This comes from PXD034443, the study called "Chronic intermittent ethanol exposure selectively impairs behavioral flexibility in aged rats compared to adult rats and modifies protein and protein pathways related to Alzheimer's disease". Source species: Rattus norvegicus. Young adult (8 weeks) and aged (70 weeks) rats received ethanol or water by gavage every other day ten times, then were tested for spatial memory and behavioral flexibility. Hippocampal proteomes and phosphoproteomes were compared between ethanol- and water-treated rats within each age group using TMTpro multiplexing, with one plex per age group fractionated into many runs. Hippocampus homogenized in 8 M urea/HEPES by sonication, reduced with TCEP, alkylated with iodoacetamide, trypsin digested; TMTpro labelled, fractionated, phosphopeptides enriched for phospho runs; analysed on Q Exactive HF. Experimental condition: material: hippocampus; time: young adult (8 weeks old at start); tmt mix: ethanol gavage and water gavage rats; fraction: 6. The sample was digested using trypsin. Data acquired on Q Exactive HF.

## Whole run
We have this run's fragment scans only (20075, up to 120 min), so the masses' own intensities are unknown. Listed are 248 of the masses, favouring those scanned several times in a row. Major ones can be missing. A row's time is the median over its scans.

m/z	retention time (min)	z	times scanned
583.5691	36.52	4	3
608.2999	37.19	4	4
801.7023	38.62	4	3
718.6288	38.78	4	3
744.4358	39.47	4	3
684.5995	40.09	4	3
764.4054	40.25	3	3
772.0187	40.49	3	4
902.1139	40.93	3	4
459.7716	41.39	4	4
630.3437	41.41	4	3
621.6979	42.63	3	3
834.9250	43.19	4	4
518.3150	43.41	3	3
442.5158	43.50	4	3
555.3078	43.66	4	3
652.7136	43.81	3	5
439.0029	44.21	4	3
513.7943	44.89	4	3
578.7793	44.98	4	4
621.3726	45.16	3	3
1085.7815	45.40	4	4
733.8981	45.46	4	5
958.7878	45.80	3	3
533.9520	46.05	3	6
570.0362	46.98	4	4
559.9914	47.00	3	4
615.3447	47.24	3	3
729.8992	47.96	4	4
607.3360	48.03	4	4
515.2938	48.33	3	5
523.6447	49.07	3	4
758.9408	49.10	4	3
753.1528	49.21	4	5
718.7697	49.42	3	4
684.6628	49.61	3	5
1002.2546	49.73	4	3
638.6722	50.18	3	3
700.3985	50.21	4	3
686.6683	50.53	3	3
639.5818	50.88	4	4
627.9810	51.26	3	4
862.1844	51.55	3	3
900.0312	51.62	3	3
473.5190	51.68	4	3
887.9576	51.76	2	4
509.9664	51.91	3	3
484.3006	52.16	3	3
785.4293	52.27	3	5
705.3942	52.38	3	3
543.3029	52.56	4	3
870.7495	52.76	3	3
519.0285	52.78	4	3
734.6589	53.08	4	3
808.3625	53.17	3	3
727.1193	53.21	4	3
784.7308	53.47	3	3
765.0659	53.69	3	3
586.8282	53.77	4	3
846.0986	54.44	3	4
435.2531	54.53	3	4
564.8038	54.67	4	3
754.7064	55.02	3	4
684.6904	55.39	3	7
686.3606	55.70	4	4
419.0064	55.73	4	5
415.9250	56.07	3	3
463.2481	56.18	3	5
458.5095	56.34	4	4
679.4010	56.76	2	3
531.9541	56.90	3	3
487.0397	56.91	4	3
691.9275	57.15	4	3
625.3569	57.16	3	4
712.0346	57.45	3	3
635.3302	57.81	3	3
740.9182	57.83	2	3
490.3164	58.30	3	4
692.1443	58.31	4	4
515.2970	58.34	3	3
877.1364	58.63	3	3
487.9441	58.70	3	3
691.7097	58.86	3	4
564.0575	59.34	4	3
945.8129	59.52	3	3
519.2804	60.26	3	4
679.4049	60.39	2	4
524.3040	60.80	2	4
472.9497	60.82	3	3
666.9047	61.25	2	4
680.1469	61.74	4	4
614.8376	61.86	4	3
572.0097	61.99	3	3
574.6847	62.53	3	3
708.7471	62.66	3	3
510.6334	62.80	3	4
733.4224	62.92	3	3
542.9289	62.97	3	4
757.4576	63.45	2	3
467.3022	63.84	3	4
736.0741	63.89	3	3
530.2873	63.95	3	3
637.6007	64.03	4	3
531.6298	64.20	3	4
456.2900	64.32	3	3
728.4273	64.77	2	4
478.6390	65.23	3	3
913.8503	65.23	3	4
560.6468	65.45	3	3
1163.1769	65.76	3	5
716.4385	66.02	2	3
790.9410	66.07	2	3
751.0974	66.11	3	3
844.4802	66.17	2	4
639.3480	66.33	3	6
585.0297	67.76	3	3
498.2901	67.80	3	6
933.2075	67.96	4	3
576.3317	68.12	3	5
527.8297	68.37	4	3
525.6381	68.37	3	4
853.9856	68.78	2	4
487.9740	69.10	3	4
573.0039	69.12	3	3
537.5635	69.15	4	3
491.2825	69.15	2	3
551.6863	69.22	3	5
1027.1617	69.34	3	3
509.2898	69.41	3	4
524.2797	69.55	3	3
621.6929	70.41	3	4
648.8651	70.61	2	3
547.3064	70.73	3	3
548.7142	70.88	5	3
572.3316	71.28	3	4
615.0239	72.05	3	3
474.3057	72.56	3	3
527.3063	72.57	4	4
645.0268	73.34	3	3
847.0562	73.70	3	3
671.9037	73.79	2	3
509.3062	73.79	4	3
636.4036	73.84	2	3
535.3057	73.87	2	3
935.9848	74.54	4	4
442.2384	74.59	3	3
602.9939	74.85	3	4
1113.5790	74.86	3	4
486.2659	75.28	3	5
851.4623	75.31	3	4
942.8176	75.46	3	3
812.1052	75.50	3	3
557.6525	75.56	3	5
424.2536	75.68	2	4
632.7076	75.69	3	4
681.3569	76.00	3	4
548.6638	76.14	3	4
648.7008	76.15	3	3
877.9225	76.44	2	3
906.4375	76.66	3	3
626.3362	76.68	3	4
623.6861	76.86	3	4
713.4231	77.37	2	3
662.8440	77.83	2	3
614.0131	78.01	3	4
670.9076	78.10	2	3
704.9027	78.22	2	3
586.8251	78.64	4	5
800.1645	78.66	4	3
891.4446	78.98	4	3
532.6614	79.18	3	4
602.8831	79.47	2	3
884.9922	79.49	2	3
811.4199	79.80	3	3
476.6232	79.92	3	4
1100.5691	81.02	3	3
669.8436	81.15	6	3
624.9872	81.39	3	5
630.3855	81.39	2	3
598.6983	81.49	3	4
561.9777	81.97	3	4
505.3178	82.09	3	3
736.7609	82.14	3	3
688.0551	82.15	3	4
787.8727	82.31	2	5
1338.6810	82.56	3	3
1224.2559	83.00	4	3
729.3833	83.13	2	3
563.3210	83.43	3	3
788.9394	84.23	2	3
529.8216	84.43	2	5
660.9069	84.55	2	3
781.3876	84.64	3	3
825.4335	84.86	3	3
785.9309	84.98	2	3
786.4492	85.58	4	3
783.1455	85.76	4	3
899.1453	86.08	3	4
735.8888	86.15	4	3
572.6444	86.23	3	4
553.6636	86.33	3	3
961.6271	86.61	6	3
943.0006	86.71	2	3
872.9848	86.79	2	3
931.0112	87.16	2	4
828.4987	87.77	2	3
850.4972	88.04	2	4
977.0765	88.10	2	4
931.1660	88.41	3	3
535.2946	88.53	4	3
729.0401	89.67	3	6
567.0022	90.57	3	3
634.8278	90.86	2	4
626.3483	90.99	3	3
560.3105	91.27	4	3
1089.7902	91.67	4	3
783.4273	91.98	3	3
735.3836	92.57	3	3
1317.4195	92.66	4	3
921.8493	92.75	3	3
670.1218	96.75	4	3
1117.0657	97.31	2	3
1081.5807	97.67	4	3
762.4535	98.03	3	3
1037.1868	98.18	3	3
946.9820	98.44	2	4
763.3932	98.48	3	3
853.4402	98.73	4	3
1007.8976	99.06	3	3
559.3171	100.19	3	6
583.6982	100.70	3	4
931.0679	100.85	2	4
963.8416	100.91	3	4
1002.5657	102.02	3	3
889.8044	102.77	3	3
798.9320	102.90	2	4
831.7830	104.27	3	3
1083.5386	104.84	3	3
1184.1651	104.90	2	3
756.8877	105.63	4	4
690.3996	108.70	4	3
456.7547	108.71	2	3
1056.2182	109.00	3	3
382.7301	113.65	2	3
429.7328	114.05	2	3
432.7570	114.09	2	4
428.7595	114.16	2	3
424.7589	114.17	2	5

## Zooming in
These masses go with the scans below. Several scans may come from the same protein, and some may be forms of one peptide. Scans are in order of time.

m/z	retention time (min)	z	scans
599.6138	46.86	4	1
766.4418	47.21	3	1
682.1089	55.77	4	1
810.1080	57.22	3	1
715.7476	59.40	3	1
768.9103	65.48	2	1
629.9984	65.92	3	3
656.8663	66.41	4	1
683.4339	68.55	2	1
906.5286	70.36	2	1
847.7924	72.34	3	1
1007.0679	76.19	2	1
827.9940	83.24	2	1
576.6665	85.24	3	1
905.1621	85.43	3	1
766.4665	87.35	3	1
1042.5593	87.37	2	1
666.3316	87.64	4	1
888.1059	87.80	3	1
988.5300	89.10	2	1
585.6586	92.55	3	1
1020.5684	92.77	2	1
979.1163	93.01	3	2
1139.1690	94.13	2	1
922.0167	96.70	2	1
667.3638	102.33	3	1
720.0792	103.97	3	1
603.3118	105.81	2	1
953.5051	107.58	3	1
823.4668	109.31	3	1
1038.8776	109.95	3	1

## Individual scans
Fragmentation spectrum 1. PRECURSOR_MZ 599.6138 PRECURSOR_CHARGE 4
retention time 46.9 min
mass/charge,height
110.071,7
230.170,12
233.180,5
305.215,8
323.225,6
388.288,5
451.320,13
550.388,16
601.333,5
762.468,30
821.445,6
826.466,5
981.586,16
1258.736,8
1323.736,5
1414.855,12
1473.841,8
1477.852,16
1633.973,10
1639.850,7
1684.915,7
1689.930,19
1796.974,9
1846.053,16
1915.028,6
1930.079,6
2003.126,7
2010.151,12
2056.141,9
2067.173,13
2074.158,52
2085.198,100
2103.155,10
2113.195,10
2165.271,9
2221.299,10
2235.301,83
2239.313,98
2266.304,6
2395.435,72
Interpretation: (tmtpro)-EK(tmtpro)DGYK(tmtpro)PDVK(tmtpro)
Confidence in the match: 99%
Peak assignments: prec (2395.435), y4 (762.468), b8 (1846.053), y2 (550.388), b3 (981.586), y1 (451.320), y7 (1414.855), b6 (1633.973), intact tag (305.215), b5^2 (601.333)

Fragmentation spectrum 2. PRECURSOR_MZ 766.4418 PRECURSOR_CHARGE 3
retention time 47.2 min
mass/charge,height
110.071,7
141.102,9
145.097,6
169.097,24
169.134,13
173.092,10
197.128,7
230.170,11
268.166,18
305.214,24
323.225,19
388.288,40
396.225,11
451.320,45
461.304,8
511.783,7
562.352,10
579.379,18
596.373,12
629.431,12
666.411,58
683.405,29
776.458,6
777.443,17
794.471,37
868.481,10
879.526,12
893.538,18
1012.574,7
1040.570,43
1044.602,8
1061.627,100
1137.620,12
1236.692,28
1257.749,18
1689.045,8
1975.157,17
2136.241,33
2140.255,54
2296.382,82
Interpretation: ATGQSYK(tmtpro)PVPAVQSQK(tmtpro)
Confidence in the match: 99%
Peak assignments: y7 (1061.627), y3 (666.411), y1 (451.320), b7 (1040.570), y4 (794.471), SYK(tmtpro) internal (683.405), b9 (1236.692), intact tag (305.214), PA internal (169.097), y2 (579.379), y9 (1257.749), VPA internal (268.166), y5 (893.538), y4-NH3 (777.443), PV-CO internal (169.134), b8 (1137.620), K(tmtpro)PV internal (629.431), YK(tmtpro) internal (596.373), PAVQ internal (396.225), b2 (173.092), y2-NH3 (562.352), PA-CO internal (141.102), y7-NH3 (1044.602), b7-H2O^2 (511.783), PV internal (197.128), a7 (1012.574), a2 (145.097), y4-H2O (776.458)

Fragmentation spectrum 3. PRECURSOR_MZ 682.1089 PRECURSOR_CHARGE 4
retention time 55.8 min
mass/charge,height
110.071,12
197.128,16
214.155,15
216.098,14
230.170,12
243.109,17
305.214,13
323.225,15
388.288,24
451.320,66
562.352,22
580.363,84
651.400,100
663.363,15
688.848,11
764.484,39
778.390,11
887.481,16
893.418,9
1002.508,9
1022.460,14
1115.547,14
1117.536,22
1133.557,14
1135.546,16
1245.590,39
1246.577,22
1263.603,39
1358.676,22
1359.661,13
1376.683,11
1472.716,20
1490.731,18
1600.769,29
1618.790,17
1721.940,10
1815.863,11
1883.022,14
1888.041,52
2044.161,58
Interpretation: QLDDK(tmtpro)DDEINQQSQLAEK(tmtpro)
Confidence in the match: 90%
Peak assignments: y3 (651.400), y2 (580.363), y1 (451.320), y4 (764.484), b8-H2O (1245.590), b8 (1263.603), b11-H2O (1600.769), b8-NH3 (1246.577), b7-NH3 (1117.536), y2-H2O (562.352), b9-H2O (1358.676), b10-H2O (1472.716), b10 (1490.731), NQ internal (243.109), b11 (1618.790), b5-NH3 (887.481), DDK(tmtpro) internal (663.363), a2 (214.155), QS internal (216.098), intact tag (305.214), b9-NH3 (1359.661), b13-H2O (1815.863), DDK(tmtpro)D internal (778.390), b9 (1376.683), b9^2 (688.848), b6-NH3 (1002.508)

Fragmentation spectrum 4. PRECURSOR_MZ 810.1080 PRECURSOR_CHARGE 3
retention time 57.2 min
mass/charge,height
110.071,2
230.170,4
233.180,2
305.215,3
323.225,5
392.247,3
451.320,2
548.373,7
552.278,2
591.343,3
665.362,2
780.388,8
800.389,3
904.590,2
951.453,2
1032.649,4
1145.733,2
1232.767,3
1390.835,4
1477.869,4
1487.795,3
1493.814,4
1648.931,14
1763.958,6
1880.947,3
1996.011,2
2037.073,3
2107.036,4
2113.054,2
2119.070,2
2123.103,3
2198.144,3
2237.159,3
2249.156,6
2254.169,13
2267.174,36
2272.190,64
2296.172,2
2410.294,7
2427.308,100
Interpretation: (tmtpro)-SC(cam)IDGNSGTSIQSLRPK(tmtpro)
Confidence in the match: 99%
Peak assignments: y13 (1648.931), b4 (780.388), y2 (548.373), y14 (1763.958), y11 (1477.869), y10 (1390.835), y6 (1032.649), y16 (2037.073), b15 (1880.947), y8 (1232.767), intact tag (305.215), b1 (392.247), y5 (904.590), b2 (552.278), b3 (665.362), b6 (951.453), y1 (451.320), y7 (1145.733)

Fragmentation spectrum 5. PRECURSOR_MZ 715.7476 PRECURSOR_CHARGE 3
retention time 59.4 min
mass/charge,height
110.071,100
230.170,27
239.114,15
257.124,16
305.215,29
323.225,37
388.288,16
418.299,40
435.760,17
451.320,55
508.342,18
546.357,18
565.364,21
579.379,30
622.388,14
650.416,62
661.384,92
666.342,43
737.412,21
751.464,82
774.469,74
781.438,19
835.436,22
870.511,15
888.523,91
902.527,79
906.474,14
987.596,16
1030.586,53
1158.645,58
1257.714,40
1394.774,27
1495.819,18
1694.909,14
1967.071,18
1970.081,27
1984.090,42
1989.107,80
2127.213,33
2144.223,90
Interpretation: (tmtpro)-LQDLQQQVHTAQK(tmtpro)
Confidence in the match: 99%
Peak assignments: immonium H (110.071), b3 (661.384), y5 (888.523), y4 (751.464), b5 (902.527), b4 (774.469), y3 (650.416), b7 (1158.645), y1 (451.320), b6 (1030.586), b8 (1257.714), b1 (418.299), y2 (579.379), intact tag (305.215), b9 (1394.774), b2 (546.357), b10 (1495.819), y5-H2O^2 (435.760), QQ internal (257.124), y6 (987.596), HT internal (239.114), y5-H2O (870.511), b12 (1694.909)

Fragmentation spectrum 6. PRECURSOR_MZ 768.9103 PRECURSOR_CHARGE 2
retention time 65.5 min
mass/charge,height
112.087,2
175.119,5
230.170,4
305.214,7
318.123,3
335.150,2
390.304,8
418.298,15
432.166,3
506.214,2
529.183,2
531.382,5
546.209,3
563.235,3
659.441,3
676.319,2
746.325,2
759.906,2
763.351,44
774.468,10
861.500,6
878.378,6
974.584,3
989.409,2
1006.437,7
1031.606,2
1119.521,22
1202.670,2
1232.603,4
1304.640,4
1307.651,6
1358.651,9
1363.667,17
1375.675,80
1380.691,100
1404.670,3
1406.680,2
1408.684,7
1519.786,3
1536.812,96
Interpretation: (tmtpro)-ILQDSLGGNC(cam)R
Confidence in the match: 99%
Peak assignments: prec (1536.812), y7 (763.351), y10 (1119.521), b1 (418.298), b4 (774.468), a1 (390.304), y9 (1006.437), intact tag (305.214), y8 (878.378), b5 (861.500), b2 (531.382), y1 (175.119), b3 (659.441), y5 (563.235), b6 (974.584), y2-NH3 (318.123), y5-NH3 (546.209), y3-NH3 (432.166), y2 (335.150), y6 (676.319), b7 (1031.606), prec-H2O^2 (759.906), immonium R-NH3 (112.087), b9 (1202.670), y7-NH3 (746.325), y9-NH3 (989.409), y4 (506.214)

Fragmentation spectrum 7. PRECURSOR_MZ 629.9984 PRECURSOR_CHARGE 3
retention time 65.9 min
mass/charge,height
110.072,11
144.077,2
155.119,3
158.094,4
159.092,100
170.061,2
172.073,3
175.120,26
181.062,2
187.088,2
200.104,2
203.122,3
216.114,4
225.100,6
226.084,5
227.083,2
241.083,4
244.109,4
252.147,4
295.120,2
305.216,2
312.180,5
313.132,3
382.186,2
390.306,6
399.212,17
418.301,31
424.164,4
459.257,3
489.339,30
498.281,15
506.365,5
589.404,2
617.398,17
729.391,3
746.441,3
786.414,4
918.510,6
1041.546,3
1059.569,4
Interpretation: (tmtpro)-LAQENGWGVMVSHR
Confidence in the match: 99%
Peak assignments: immonium W (159.092), b1 (418.301), b2 (489.339), y1 (175.120), b3 (617.398), y3 (399.212), y4 (498.281), immonium H (110.072), SH internal (225.100), a1 (390.306), y2 (312.180), y1-NH3 (158.094), GW-CO internal (216.114), GW internal (244.109), b4 (746.441), NG internal (172.073), y3-NH3 (382.186), NG-CO internal (144.077), intact tag (305.216), AQ internal (200.104), a3 (589.404)

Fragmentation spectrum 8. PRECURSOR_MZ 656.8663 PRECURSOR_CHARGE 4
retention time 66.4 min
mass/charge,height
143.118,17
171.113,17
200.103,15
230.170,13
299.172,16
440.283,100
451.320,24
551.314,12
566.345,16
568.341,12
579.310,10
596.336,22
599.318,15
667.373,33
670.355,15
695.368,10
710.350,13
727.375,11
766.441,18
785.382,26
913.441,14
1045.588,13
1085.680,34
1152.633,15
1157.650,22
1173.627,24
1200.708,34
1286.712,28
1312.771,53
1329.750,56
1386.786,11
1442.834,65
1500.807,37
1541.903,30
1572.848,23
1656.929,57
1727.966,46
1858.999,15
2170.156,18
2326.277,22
Interpretation: (tmtpro)-VAQYMADVLEDSK(tmtpro)DK(tmtpro)
Confidence in the match: 99%
Peak assignments: y7 (1442.834), y9 (1656.929), y6 (1329.750), y10 (1727.966), y5 (1200.708), y4 (1085.680), y8 (1541.903), y1 (451.320), b4 (766.441), y2 (566.345), y11 (1858.999)

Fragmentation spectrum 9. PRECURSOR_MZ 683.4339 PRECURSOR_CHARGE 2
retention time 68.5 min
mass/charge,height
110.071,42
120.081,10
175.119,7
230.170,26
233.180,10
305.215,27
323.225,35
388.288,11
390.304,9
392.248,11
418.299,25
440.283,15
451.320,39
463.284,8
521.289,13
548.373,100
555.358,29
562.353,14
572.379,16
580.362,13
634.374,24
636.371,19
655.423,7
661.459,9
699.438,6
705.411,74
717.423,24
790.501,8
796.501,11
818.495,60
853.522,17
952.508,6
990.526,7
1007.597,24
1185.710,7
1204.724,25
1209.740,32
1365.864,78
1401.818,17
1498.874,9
Interpretation: (tmtpro)-SELAIPK(tmtpro)
Confidence in the match: 99%
Peak assignments: y2 (548.373), prec (1365.864), b4 (705.411), b5 (818.495), y1 (451.320), intact tag (305.215), b3 (634.374), b2 (521.289), b1 (392.248), y3 (661.459), a5 (790.501)

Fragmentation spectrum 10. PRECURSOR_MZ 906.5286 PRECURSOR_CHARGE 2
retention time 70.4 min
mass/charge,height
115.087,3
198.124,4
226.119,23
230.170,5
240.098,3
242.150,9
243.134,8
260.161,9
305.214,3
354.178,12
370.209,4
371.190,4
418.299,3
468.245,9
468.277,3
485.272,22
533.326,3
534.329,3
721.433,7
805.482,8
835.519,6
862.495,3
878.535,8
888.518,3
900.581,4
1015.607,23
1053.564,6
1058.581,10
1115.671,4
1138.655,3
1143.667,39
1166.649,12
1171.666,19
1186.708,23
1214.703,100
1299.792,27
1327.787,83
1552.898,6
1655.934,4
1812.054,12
Interpretation: (tmtpro)-YK(tmtpro)DQAIPQQL
Confidence in the match: 99%
Peak assignments: b5 (1214.703), b6 (1327.787), b4 (1143.667), a6 (1299.792), PQ internal (226.119), a5 (1186.708), b3 (1015.607), y4 (485.272), PQQ internal (354.178), prec (1812.054), y4-NH3 (468.245), y2-H2O (242.150), y2 (260.161), y2-NH3 (243.134), b8 (1552.898), PQ-CO internal (198.124), b2 (900.581), a4 (1115.671), y3-NH3 (371.190), y3-H2O (370.209), b1 (468.277), intact tag (305.214)

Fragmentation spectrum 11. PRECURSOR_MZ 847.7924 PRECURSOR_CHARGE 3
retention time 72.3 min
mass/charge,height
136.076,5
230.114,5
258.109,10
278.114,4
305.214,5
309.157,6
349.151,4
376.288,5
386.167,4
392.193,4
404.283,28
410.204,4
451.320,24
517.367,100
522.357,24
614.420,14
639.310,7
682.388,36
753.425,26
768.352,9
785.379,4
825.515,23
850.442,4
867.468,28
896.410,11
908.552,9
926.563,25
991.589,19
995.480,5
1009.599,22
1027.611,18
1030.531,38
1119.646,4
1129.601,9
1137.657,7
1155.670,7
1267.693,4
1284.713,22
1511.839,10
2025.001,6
Interpretation: (tmtpro)-VLPPNTTQEQVYNAC(cam)AK(tmtpro)
Confidence in the match: 99%
Peak assignments: b2 (517.367), y6 (1030.531), y3 (682.388), b1 (404.283), y5 (867.468), y4 (753.425), b6 (926.563), y2 (522.357), y1 (451.320), b5 (825.515), b7-H2O (1009.599), b9 (1284.713), b7 (1027.611), b3 (614.420), QE internal (258.109), b11 (1511.839), b6-H2O (908.552), y7 (1129.601), b8 (1155.670), b8-H2O (1137.657), PPNTTQ internal (639.310), y15 (2025.001), PPN internal (309.157), TQ internal (230.114), intact tag (305.214), immonium Y (136.076), a1 (376.288), QEQ internal (386.167), y5-NH3 (850.442), YNA internal (349.151), b9-NH3 (1267.693), PPNT internal (410.204), YN internal (278.114)

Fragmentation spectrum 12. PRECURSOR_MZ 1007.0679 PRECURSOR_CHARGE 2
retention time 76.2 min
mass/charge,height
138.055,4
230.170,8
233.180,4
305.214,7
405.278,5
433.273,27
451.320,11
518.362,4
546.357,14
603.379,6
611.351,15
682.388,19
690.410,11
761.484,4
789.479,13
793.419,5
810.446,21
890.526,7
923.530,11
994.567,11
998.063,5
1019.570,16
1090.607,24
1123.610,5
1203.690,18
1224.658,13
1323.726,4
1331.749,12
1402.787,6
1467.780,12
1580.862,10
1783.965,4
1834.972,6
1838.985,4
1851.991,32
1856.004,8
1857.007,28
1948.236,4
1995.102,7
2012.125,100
Interpretation: (tmtpro)-QIGSVTEAIQAC(cam)K(tmtpro)
Confidence in the match: 99%
Peak assignments: b1 (433.273), b8 (1090.607), y4 (810.446), y3 (682.388), b9 (1203.690), b7 (1019.570), y2 (611.351), b2 (546.357), y8 (1224.658), b5 (789.479), y11 (1467.780), b10 (1331.749), y6 (994.567), y5 (923.530), b4 (690.410), y1 (451.320), y12 (1580.862), intact tag (305.214), b6 (890.526), b11 (1402.787), b3 (603.379), y4-NH3 (793.419), y7 (1123.610), prec-H2O^2 (998.063), a1 (405.278), y9 (1323.726), a2 (518.362), a5 (761.484)

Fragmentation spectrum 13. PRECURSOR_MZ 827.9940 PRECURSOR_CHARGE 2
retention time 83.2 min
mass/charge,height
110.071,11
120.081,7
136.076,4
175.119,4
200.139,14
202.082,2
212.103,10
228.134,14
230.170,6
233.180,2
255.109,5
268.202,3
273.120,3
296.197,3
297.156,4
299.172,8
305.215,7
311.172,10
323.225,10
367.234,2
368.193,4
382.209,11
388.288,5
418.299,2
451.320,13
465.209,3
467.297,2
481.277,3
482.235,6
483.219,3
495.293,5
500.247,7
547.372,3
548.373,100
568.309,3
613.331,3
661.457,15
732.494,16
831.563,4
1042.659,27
Interpretation: NIANSLPNVALPK(tmtpro)
Confidence in the match: 99%
Peak assignments: y2 (548.373), y7 (1042.659), y4 (732.494), y3 (661.457), a2 (200.139), b2 (228.134), y1 (451.320), PNVA internal (382.209), PN internal (212.103), PNV internal (311.172), b3 (299.172), intact tag (305.215), b5 (500.247), b5-H2O (482.235), ANS-H2O internal (255.109), PNVAL internal (495.293), y5 (831.563), ANS internal (273.120), b5-NH3 (483.219), b6 (613.331), NS internal (202.082)

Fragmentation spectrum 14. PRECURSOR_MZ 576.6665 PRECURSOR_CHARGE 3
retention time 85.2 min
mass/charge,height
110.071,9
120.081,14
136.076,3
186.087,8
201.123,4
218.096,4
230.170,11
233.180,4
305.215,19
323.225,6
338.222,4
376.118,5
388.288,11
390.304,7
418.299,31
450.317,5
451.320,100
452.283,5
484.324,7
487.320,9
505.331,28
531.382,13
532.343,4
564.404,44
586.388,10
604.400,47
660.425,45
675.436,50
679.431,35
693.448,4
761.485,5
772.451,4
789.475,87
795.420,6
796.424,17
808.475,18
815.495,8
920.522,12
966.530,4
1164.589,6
Interpretation: (tmtpro)-LSVANMEDLK(tmtpro)
Confidence in the match: 99%
Peak assignments: y1 (451.320), b5 (789.475), b4 (675.436), b3 (604.400), y2 (564.404), y3 (679.431), b1 (418.299), b2 (505.331), intact tag (305.215), y4 (808.475), b6 (920.522), b3-H2O (586.388), b2-H2O (487.320), AN internal (186.087), a1 (390.304), b8 (1164.589), a5 (761.485), MED internal (376.118), b5-NH3 (772.451)

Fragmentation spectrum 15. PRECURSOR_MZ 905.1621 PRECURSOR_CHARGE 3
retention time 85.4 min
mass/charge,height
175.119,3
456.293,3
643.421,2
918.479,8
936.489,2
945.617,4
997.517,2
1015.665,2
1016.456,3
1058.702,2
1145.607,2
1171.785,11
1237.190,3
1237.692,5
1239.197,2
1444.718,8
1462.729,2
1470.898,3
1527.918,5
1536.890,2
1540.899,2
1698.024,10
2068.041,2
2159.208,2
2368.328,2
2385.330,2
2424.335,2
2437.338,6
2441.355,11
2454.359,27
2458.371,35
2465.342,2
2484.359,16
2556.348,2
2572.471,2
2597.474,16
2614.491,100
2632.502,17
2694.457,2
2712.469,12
Interpretation: (tmtpro)-RLS(ph)C(cam)DGLGPSDLLGK(tmtpro)PLAR
Confidence in the match: 95%
Peak assignments: y8 (1171.785), y14 (1698.024), b11-H3PO4 (1444.718), b5-H3PO4 (918.479), y12 (1527.918), y6 (945.617), y11 (1470.898), y4 (456.293), b5 (1016.456), y1 (175.119), y7 (1058.702), b3-H3PO4 (643.421), b8-H3PO4 (1145.607)

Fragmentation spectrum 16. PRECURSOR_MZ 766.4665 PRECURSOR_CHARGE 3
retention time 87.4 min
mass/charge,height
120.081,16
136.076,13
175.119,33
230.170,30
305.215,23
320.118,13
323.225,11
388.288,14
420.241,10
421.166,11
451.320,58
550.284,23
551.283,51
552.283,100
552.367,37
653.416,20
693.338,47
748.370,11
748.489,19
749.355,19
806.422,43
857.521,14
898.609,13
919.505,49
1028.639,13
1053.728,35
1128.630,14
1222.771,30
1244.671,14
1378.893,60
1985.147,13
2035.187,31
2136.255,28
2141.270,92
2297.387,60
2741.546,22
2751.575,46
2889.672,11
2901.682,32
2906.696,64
Interpretation: (tmtpro)-DSADLLPLDGLK(tmtpro)K(tmtpro)
Confidence in the match: 99%
Peak assignments: y7 (1378.893), prec (2297.387), y1 (451.320), b6 (919.505), b4 (693.338), b5 (806.422), y4 (1053.728), intact tag (305.215), b9 (1244.671), b1 (420.241)

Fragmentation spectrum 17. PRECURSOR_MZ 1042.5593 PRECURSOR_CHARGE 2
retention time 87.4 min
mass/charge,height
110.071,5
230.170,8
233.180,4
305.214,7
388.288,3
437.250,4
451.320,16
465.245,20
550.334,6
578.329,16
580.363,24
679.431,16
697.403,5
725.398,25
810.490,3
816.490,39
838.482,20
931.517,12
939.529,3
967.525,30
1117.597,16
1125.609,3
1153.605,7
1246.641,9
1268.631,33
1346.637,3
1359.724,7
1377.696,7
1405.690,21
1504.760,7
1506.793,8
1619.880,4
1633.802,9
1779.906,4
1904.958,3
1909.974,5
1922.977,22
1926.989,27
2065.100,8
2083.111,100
Interpretation: (tmtpro)-C(cam)IFLEWDHVEK(tmtpro)
Confidence in the match: 99%
Peak assignments: y4 (816.490), b7 (1268.631), b5 (967.525), b3 (725.398), y2 (580.363), b8 (1405.690), b1 (465.245), b4 (838.482), y1 (451.320), y6 (1117.597), y3 (679.431), b2 (578.329), y5 (931.517), b10 (1633.802), y7 (1246.641), y9 (1506.793), y8 (1359.724), b9 (1504.760), a8 (1377.696), intact tag (305.214), b6 (1153.605), a2 (550.334), immonium H (110.071), a3 (697.403), a1 (437.250), y10 (1619.880), a4 (810.490), a5 (939.529), a6 (1125.609)

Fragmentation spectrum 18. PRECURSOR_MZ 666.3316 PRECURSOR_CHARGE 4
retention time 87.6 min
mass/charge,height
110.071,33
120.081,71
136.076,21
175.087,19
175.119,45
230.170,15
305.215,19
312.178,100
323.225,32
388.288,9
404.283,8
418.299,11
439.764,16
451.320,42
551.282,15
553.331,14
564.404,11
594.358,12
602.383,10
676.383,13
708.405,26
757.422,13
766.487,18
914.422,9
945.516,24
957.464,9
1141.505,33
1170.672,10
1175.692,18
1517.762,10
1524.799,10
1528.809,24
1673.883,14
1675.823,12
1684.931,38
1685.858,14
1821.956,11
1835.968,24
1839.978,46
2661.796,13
Interpretation: (tmtpro)-C(cam)HFDYNPFNDNLIPC(cam)K(tmtpro)
Confidence in the match: 90%
Peak assignments: immonium F (120.081), y1 (451.320), immonium H (110.071), b6 (1141.505), y3 (708.405), immonium Y (136.076), intact tag (305.215), y13^2 (957.464)

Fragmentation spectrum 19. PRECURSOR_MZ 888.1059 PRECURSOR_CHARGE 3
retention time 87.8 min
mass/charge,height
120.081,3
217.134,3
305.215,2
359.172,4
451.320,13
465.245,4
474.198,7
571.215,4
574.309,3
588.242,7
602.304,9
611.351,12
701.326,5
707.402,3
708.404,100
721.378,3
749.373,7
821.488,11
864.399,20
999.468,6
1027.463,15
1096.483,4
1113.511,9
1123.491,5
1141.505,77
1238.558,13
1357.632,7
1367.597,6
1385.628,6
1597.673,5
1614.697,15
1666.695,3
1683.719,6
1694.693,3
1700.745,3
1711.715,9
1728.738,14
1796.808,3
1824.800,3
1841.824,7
The same neutral mass as scan 18, in a different charge state and at about the same time. Recurring here: scan 18's b6, y1 and y3.
Interpretation: (tmtpro)-C(cam)HFDYNPFNDNLIPC(cam)K(tmtpro)
Confidence in the match: 99%
Peak assignments: y3 (708.404), b6 (1141.505), b4 (864.399), b10 (1614.697), b5 (1027.463), b11 (1728.738), b7 (1238.558), y1 (451.320), y2 (611.351), y4 (821.488), b11-NH3 (1711.715), a6 (1113.511), b2 (602.304), PFNDN internal (588.242), a8 (1357.632), PFND internal (474.198), b3 (749.373), b12 (1841.824), b8 (1385.628), a5 (999.468), PFNDNL internal (701.326), b10-NH3 (1597.673), b6-H2O (1123.491), NPF internal (359.172), b1 (465.245), a11 (1700.745), b12-NH3 (1824.800), a2 (574.309), immonium F (120.081), a3 (721.378), intact tag (305.215)

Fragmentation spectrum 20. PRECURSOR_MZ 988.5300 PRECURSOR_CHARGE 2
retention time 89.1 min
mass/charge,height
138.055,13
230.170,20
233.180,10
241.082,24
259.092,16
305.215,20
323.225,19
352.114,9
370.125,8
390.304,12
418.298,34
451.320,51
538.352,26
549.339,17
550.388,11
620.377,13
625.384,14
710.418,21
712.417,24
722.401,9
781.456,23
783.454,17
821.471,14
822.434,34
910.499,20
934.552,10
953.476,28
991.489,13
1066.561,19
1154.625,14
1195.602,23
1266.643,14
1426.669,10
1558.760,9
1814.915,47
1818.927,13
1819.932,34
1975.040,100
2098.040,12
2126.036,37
Interpretation: (tmtpro)-LMASDMIEAC(cam)VK(tmtpro)
Confidence in the match: 99%
Peak assignments: y1 (451.320), b5 (822.434), b1 (418.298), b6 (953.476), b8 (1195.602), y4 (781.456), y3 (710.418), y5 (910.499), intact tag (305.215), b7 (1066.561), b2 (549.339), y7 (1154.625), b9 (1266.643), b3 (620.377), a1 (390.304), y2 (550.388), b10 (1426.669), y11 (1558.760)

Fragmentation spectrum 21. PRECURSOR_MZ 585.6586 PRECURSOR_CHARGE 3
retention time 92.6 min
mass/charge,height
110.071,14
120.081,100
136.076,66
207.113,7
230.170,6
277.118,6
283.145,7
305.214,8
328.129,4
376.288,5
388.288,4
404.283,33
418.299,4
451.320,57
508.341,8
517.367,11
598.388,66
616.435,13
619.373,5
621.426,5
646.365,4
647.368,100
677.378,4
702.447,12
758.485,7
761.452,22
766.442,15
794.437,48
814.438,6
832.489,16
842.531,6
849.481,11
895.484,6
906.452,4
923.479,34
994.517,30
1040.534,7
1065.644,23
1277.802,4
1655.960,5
Interpretation: (tmtpro)-VENFEAYFK(tmtpro)
Confidence in the match: 99%
Peak assignments: immonium F (120.081), b3 (647.368), y2 (598.388), immonium Y (136.076), y1 (451.320), b4 (794.437), b5 (923.479), b1 (404.283), b6 (994.517), y3 (761.452), y4 (832.489), a4 (766.442), intact tag (305.214), FE internal (277.118), a5 (895.484), a1 (376.288), a3 (619.373), b5-NH3 (906.452)
Probably mixed in: (tmtpro)-LLGNM(ox)IVIVLGHHLGK(tmtpro) (4+), giving y2 (508.341), y3 (621.426), b4 (702.447), y4 (758.485), b5 (849.481), y7 (1065.644), y9 (1277.802)

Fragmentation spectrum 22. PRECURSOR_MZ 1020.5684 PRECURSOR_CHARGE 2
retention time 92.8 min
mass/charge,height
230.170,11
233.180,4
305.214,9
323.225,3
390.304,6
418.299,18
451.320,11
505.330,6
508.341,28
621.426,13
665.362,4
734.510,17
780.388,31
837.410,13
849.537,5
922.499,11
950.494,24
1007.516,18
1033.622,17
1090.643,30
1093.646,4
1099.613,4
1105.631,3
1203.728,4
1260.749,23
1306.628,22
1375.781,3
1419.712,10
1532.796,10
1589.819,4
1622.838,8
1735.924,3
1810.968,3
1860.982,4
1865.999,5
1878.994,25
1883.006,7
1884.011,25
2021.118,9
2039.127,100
Interpretation: (tmtpro)-LSC(cam)DGLGPSDLLGK(tmtpro)
Confidence in the match: 99%
Peak assignments: b4 (780.388), y8 (1090.643), y2 (508.341), b6 (950.494), y10 (1260.749), b10 (1306.628), b1 (418.299), b7 (1007.516), y4 (734.510), y7 (1033.622), b5 (837.410), y3 (621.426), a6 (922.499), y1 (451.320), b12 (1532.796), b11 (1419.712), intact tag (305.214), y13 (1622.838), a1 (390.304), b2 (505.330), y5 (849.537), y9 (1203.728), b3 (665.362), b13 (1589.819), y11 (1375.781)

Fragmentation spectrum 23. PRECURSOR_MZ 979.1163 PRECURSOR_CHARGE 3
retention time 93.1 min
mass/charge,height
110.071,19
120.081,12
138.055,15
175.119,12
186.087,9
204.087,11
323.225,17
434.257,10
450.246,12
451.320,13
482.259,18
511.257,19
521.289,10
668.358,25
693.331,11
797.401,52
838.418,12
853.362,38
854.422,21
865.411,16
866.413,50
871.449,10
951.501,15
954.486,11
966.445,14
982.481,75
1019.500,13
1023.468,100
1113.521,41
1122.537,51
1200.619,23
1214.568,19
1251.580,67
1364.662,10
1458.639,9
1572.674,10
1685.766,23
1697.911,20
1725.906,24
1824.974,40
Interpretation: no confident match

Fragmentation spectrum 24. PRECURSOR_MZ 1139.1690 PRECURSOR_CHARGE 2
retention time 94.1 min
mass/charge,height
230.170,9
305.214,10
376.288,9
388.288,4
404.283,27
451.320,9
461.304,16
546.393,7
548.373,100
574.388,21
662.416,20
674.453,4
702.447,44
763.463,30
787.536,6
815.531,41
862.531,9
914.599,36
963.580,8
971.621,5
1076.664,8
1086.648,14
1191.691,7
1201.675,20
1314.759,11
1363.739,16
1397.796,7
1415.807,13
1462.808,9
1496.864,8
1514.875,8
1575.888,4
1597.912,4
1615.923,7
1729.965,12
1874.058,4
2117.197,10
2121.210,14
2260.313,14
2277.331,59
Interpretation: (tmtpro)-VGIQIVGDDLTVTNPK(tmtpro)
Confidence in the match: 99%
Peak assignments: y2 (548.373), prec (2277.331), b4 (702.447), b5 (815.531), b6 (914.599), y4 (763.463), b1 (404.283), b3 (574.388), b9 (1201.675), y3 (662.416), b2 (461.304), y10 (1363.739), b8 (1086.648), b11 (1415.807), b14 (1729.965), b10 (1314.759), intact tag (305.214), y11 (1462.808), y5 (862.531), a1 (376.288), y1 (451.320), y6 (963.580), b12 (1514.875), y7 (1076.664), b12-H2O (1496.864), a3 (546.393), b11-H2O (1397.796), y8 (1191.691), b13 (1615.923), a5 (787.536), b7 (971.621), b13-H2O (1597.912), y12 (1575.888), a4 (674.453), y15 (1874.058)

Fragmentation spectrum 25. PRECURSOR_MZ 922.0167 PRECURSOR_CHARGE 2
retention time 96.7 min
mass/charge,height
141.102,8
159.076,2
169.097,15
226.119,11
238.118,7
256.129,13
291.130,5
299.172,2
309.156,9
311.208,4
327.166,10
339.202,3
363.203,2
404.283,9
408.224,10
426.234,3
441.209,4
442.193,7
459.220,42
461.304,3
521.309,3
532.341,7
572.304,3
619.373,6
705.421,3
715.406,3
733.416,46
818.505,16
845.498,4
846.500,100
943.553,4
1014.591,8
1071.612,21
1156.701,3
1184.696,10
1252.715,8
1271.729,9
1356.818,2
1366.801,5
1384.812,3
Interpretation: (tmtpro)-VGASNLPAGISLPASAN
Confidence in the match: 99%
Peak assignments: b6 (846.500), b5 (733.416), y5 (459.220), b9 (1071.612), a6 (818.505), PA internal (169.097), PAS internal (256.129), PAG internal (226.119), PASA internal (327.166), b10 (1184.696), b11 (1271.729), b1 (404.283), PA-CO internal (141.102), b8 (1014.591), b3 (532.341), y5-NH3 (442.193), PAS-H2O internal (238.118), b4 (619.373), b12-H2O (1366.801), y3 (291.130), b7 (943.553), y5-H2O (441.209), b5-H2O (715.406), b12 (1384.812), PAGIS internal (426.234), y6 (572.304), a5 (705.421), LPAG internal (339.202), b2 (461.304), a10 (1156.701), AS internal (159.076), a12 (1356.818)

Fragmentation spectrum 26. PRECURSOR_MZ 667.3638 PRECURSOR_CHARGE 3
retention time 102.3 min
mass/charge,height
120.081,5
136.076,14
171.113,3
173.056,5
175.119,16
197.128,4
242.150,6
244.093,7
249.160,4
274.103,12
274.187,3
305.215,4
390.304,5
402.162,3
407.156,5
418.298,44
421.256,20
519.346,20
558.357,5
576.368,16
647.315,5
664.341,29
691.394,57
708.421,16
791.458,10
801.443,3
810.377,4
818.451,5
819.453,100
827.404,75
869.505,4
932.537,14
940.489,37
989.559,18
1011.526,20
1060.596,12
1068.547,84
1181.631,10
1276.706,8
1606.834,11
Interpretation: (tmtpro)-ITGDQLGALYQDFVR
Confidence in the match: 99%
Peak assignments: b5 (819.453), y9 (1068.547), y6 (827.404), b4 (691.394), b1 (418.298), y7 (940.489), y5 (664.341), y8 (1011.526), b2 (519.346), y3 (421.256), b7 (989.559), b3 (576.368), y1 (175.119), immonium Y (136.076), b6 (932.537), b8 (1060.596), TGD internal (274.103), y10 (1181.631), a5 (791.458), DQ internal (244.093), QL internal (242.150), GD internal (173.056), y5-NH3 (647.315), b3-H2O (558.357), immonium F (120.081), a1 (390.304), YQD internal (407.156), y6-NH3 (810.377), intact tag (305.215), LG internal (171.113), y2 (274.187), TGDQ internal (402.162), b5-H2O (801.443)

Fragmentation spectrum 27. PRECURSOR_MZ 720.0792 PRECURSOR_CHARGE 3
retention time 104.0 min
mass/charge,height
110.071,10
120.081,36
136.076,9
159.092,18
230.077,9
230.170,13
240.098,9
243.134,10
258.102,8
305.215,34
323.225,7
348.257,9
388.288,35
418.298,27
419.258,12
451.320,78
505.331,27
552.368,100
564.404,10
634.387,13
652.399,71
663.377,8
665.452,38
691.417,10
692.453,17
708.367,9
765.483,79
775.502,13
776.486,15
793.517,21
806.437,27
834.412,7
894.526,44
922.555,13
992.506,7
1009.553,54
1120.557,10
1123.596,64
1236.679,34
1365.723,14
Interpretation: (tmtpro)-ISFLEN(deam)NLEQLTK(tmtpro)
Confidence in the match: 95%
Peak assignments: y2 (552.368), b4 (765.483), y1 (451.320), b3 (652.399), b7 (1123.596), b6 (1009.553), b5 (894.526), y3 (665.452), immonium F (120.081), b8 (1236.679), intact tag (305.215), b1 (418.298), b2 (505.331), y4 (793.517), y4-NH3 (776.486), b9 (1365.723), y5 (922.555), y4-H2O (775.502), b3-H2O (634.387), LE internal (243.134), N(deam)N internal (230.077)

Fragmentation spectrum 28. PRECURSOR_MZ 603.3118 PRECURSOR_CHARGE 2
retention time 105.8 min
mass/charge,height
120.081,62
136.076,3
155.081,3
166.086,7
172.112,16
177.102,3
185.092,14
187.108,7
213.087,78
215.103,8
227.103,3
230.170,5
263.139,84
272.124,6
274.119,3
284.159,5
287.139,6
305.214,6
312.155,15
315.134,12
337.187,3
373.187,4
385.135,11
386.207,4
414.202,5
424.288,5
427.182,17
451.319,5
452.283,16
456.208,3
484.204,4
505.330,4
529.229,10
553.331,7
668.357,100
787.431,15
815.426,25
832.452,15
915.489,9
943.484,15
Interpretation: (tmtpro)-FTDFQPF
Confidence in the match: 99%
Peak assignments: b3 (668.357), y2 (263.139), immonium F (120.081), b4 (815.426), b1 (452.283), a4 (787.431), b5 (943.484), a5 (915.489), b2 (553.331), y1 (166.086), intact tag (305.214), a1 (424.288), y3-H2O (373.187)

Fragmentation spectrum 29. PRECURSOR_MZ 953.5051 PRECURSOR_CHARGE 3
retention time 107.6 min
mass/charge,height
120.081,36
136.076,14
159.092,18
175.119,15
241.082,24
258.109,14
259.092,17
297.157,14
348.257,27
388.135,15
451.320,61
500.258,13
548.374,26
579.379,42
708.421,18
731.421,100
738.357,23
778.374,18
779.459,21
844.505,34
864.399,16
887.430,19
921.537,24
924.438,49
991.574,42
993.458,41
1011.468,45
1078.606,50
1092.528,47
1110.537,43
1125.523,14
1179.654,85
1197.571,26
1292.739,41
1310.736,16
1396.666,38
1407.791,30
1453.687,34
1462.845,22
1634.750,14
Interpretation: (tmtpro)-WC(cam)SWSVSQAGLLTSFIPAQFLR
Confidence in the match: 99%
Peak assignments: y6 (731.421), y10 (1179.654), y9 (1078.606), b4 (924.438), b6-H2O (1092.528), b5 (1011.468), b6 (1110.537), y8 (991.574), b5-H2O (993.458), y11 (1292.739), b9 (1396.666), immonium F (120.081), b10 (1453.687), y7 (844.505), b7 (1197.571), b3 (738.357), y13 (1462.845), immonium W (159.092), y1 (175.119), PAQ internal (297.157)

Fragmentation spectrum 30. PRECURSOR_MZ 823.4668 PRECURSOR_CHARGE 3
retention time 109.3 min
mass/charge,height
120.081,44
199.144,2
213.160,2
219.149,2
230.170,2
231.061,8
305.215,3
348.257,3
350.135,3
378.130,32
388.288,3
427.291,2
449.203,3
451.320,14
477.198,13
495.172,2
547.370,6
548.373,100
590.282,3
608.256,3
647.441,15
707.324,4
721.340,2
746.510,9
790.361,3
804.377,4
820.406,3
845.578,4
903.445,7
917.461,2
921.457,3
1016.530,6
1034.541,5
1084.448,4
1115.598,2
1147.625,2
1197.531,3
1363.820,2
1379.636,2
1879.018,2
Interpretation: DDFVLDSEYLVTLLVVVPK(tmtpro)
Confidence in the match: 99%
Peak assignments: y2 (548.373), immonium F (120.081), b3 (378.130), y3 (647.441), y1 (451.320), b4 (477.198), y4 (746.510), b2 (231.061), y5 (845.578), b9 (1084.448), a3 (350.135), a4 (449.203), b10 (1197.531), b5 (590.282), intact tag (305.215), b12-H2O (1379.636), DSEY internal (495.172), VL internal (213.160), VV internal (199.144), LVTL internal (427.291)

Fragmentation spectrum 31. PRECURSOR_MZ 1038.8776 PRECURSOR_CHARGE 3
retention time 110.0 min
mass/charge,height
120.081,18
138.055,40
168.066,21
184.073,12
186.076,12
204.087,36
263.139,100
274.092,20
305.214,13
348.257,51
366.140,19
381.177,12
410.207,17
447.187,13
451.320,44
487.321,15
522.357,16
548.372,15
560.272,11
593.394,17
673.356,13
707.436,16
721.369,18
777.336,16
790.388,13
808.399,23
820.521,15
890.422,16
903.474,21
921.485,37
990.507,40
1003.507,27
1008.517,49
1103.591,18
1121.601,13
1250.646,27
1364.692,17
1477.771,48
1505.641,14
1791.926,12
Interpretation: (tmtpro)-EEGTSLSLENLSLNPYEGLLLQFPF
Confidence in the match: 90%
Peak assignments: y2 (263.139), b7 (1008.517), b11 (1477.771), b7-H2O (990.507), b6 (921.485), b9 (1250.646), b5 (808.399), b6-H2O (903.474), immonium F (120.081), b8-H2O (1103.591), b4 (721.369), b10 (1364.692), y3 (410.207), PYEG internal (447.187), intact tag (305.214), PYEGLL internal (673.356), b5-H2O (790.388), b8 (1121.601), b14 (1791.926), PYEGL internal (560.272)

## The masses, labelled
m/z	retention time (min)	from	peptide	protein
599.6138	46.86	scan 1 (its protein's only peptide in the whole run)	(tmtpro)-EK(tmtpro)DGYK(tmtpro)PDVK(tmtpro)	Sart1 (rests on one peptide)
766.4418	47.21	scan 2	ATGQSYK(tmtpro)PVPAVQSQK(tmtpro)	Cadps2
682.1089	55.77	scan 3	QLDDK(tmtpro)DDEINQQSQLAEK(tmtpro)	Kif5c
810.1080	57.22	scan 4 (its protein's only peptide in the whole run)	(tmtpro)-SC(cam)IDGNSGTSIQSLRPK(tmtpro)	Abhd5 (rests on one peptide)
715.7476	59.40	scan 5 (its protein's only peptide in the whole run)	(tmtpro)-LQDLQQQVHTAQK(tmtpro)	Smyd4 (rests on one peptide)
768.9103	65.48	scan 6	(tmtpro)-ILQDSLGGNC(cam)R	Kif5c (or a close relative)
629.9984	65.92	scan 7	(tmtpro)-LAQENGWGVMVSHR	Eno2
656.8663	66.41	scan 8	(tmtpro)-VAQYMADVLEDSK(tmtpro)DK(tmtpro)	Atp6v1c1
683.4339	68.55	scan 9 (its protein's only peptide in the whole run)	(tmtpro)-SELAIPK(tmtpro)	Jph1 (rests on one peptide)
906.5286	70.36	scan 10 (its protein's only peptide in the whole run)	(tmtpro)-YK(tmtpro)DQAIPQQL	Stum (rests on one peptide)
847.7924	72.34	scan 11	(tmtpro)-VLPPNTTQEQVYNAC(cam)AK(tmtpro)	Kif5c
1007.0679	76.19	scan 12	(tmtpro)-QIGSVTEAIQAC(cam)K(tmtpro)	Eno2
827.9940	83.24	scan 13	NIANSLPNVALPK(tmtpro)	Cadps2
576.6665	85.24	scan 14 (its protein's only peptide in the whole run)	(tmtpro)-LSVANMEDLK(tmtpro)	Daglb (rests on one peptide)
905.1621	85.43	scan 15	(tmtpro)-RLS(ph)C(cam)DGLGPSDLLGK(tmtpro)PLAR	Pde2a
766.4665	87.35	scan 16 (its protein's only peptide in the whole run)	(tmtpro)-DSADLLPLDGLK(tmtpro)K(tmtpro)	Nrip3 (rests on one peptide)
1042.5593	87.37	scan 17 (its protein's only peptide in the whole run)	(tmtpro)-C(cam)IFLEWDHVEK(tmtpro)	Lgi1 (rests on one peptide)
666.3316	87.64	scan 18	(tmtpro)-C(cam)HFDYNPFNDNLIPC(cam)K(tmtpro)	Pals2
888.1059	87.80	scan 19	(tmtpro)-C(cam)HFDYNPFNDNLIPC(cam)K(tmtpro)	Pals2
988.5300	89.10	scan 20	(tmtpro)-LMASDMIEAC(cam)VK(tmtpro)	Cadps2
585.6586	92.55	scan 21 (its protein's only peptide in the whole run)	(tmtpro)-VENFEAYFK(tmtpro)	Ptprj (rests on one peptide)
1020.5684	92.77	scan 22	(tmtpro)-LSC(cam)DGLGPSDLLGK(tmtpro)	Pde2a
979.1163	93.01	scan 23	no label	-
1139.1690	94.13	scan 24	(tmtpro)-VGIQIVGDDLTVTNPK(tmtpro)	Eno2
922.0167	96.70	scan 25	(tmtpro)-VGASNLPAGISLPASAN	Slc3a2
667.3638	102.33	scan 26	(tmtpro)-ITGDQLGALYQDFVR	Eno2
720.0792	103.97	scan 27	(tmtpro)-ISFLEN(deam)NLEQLTK(tmtpro)	Kif5c (or a close relative)
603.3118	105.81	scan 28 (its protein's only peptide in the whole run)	(tmtpro)-FTDFQPF	Ppp6r2 (rests on one peptide)
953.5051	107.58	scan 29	(tmtpro)-WC(cam)SWSVSQAGLLTSFIPAQFLR	Slc3a2
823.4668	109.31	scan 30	DDFVLDSEYLVTLLVVVPK(tmtpro)	Atp6v1c1
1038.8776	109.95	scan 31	(tmtpro)-EEGTSLSLENLSLNPYEGLLLQFPF	Slc3a2

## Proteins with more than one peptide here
- Scans 2, 13 and 20: 3 peptides of Calcium dependent secretion activator 2 (Cadps2, A0A8I6AHC2). These scans cover residues 592-607, 975-987 and 1054-1065 of its 1307 residues.
- Scans 3, 6, 11 and 27: 4 peptides of Kinesin heavy chain isoform 5C (Kif5c, P56536). These scans cover residues 52-68, 287-297, 426-443 and 833-845 of its 955 residues. 2 of the peptides could also come from a close relative.
- Scans 7, 12, 24 and 26: 4 peptides of Gamma-enolase (Eno2, P07323). These scans cover residues 271-285, 311-326 and 346-372 of its 434 residues.
- Scans 8 and 30: 2 peptides of V-type proton ATPase subunit C 1 (Atp6v1c1, Q5FVI6). These scans cover residues 72-86 and 173-191 of its 382 residues.
- Scans 15 and 22: 2 peptides of cGMP-dependent 3',5'-cyclic phosphodiesterase (Pde2a, Q01062). These scans cover residues 107-125 of its 928 residues.
- Scans 25, 29 and 31: 3 peptides of Amino acid transporter heavy chain SLC3A2 (Slc3a2, Q794F9). These scans cover residues 324-345, 472-488 and 501-525 of its 527 residues.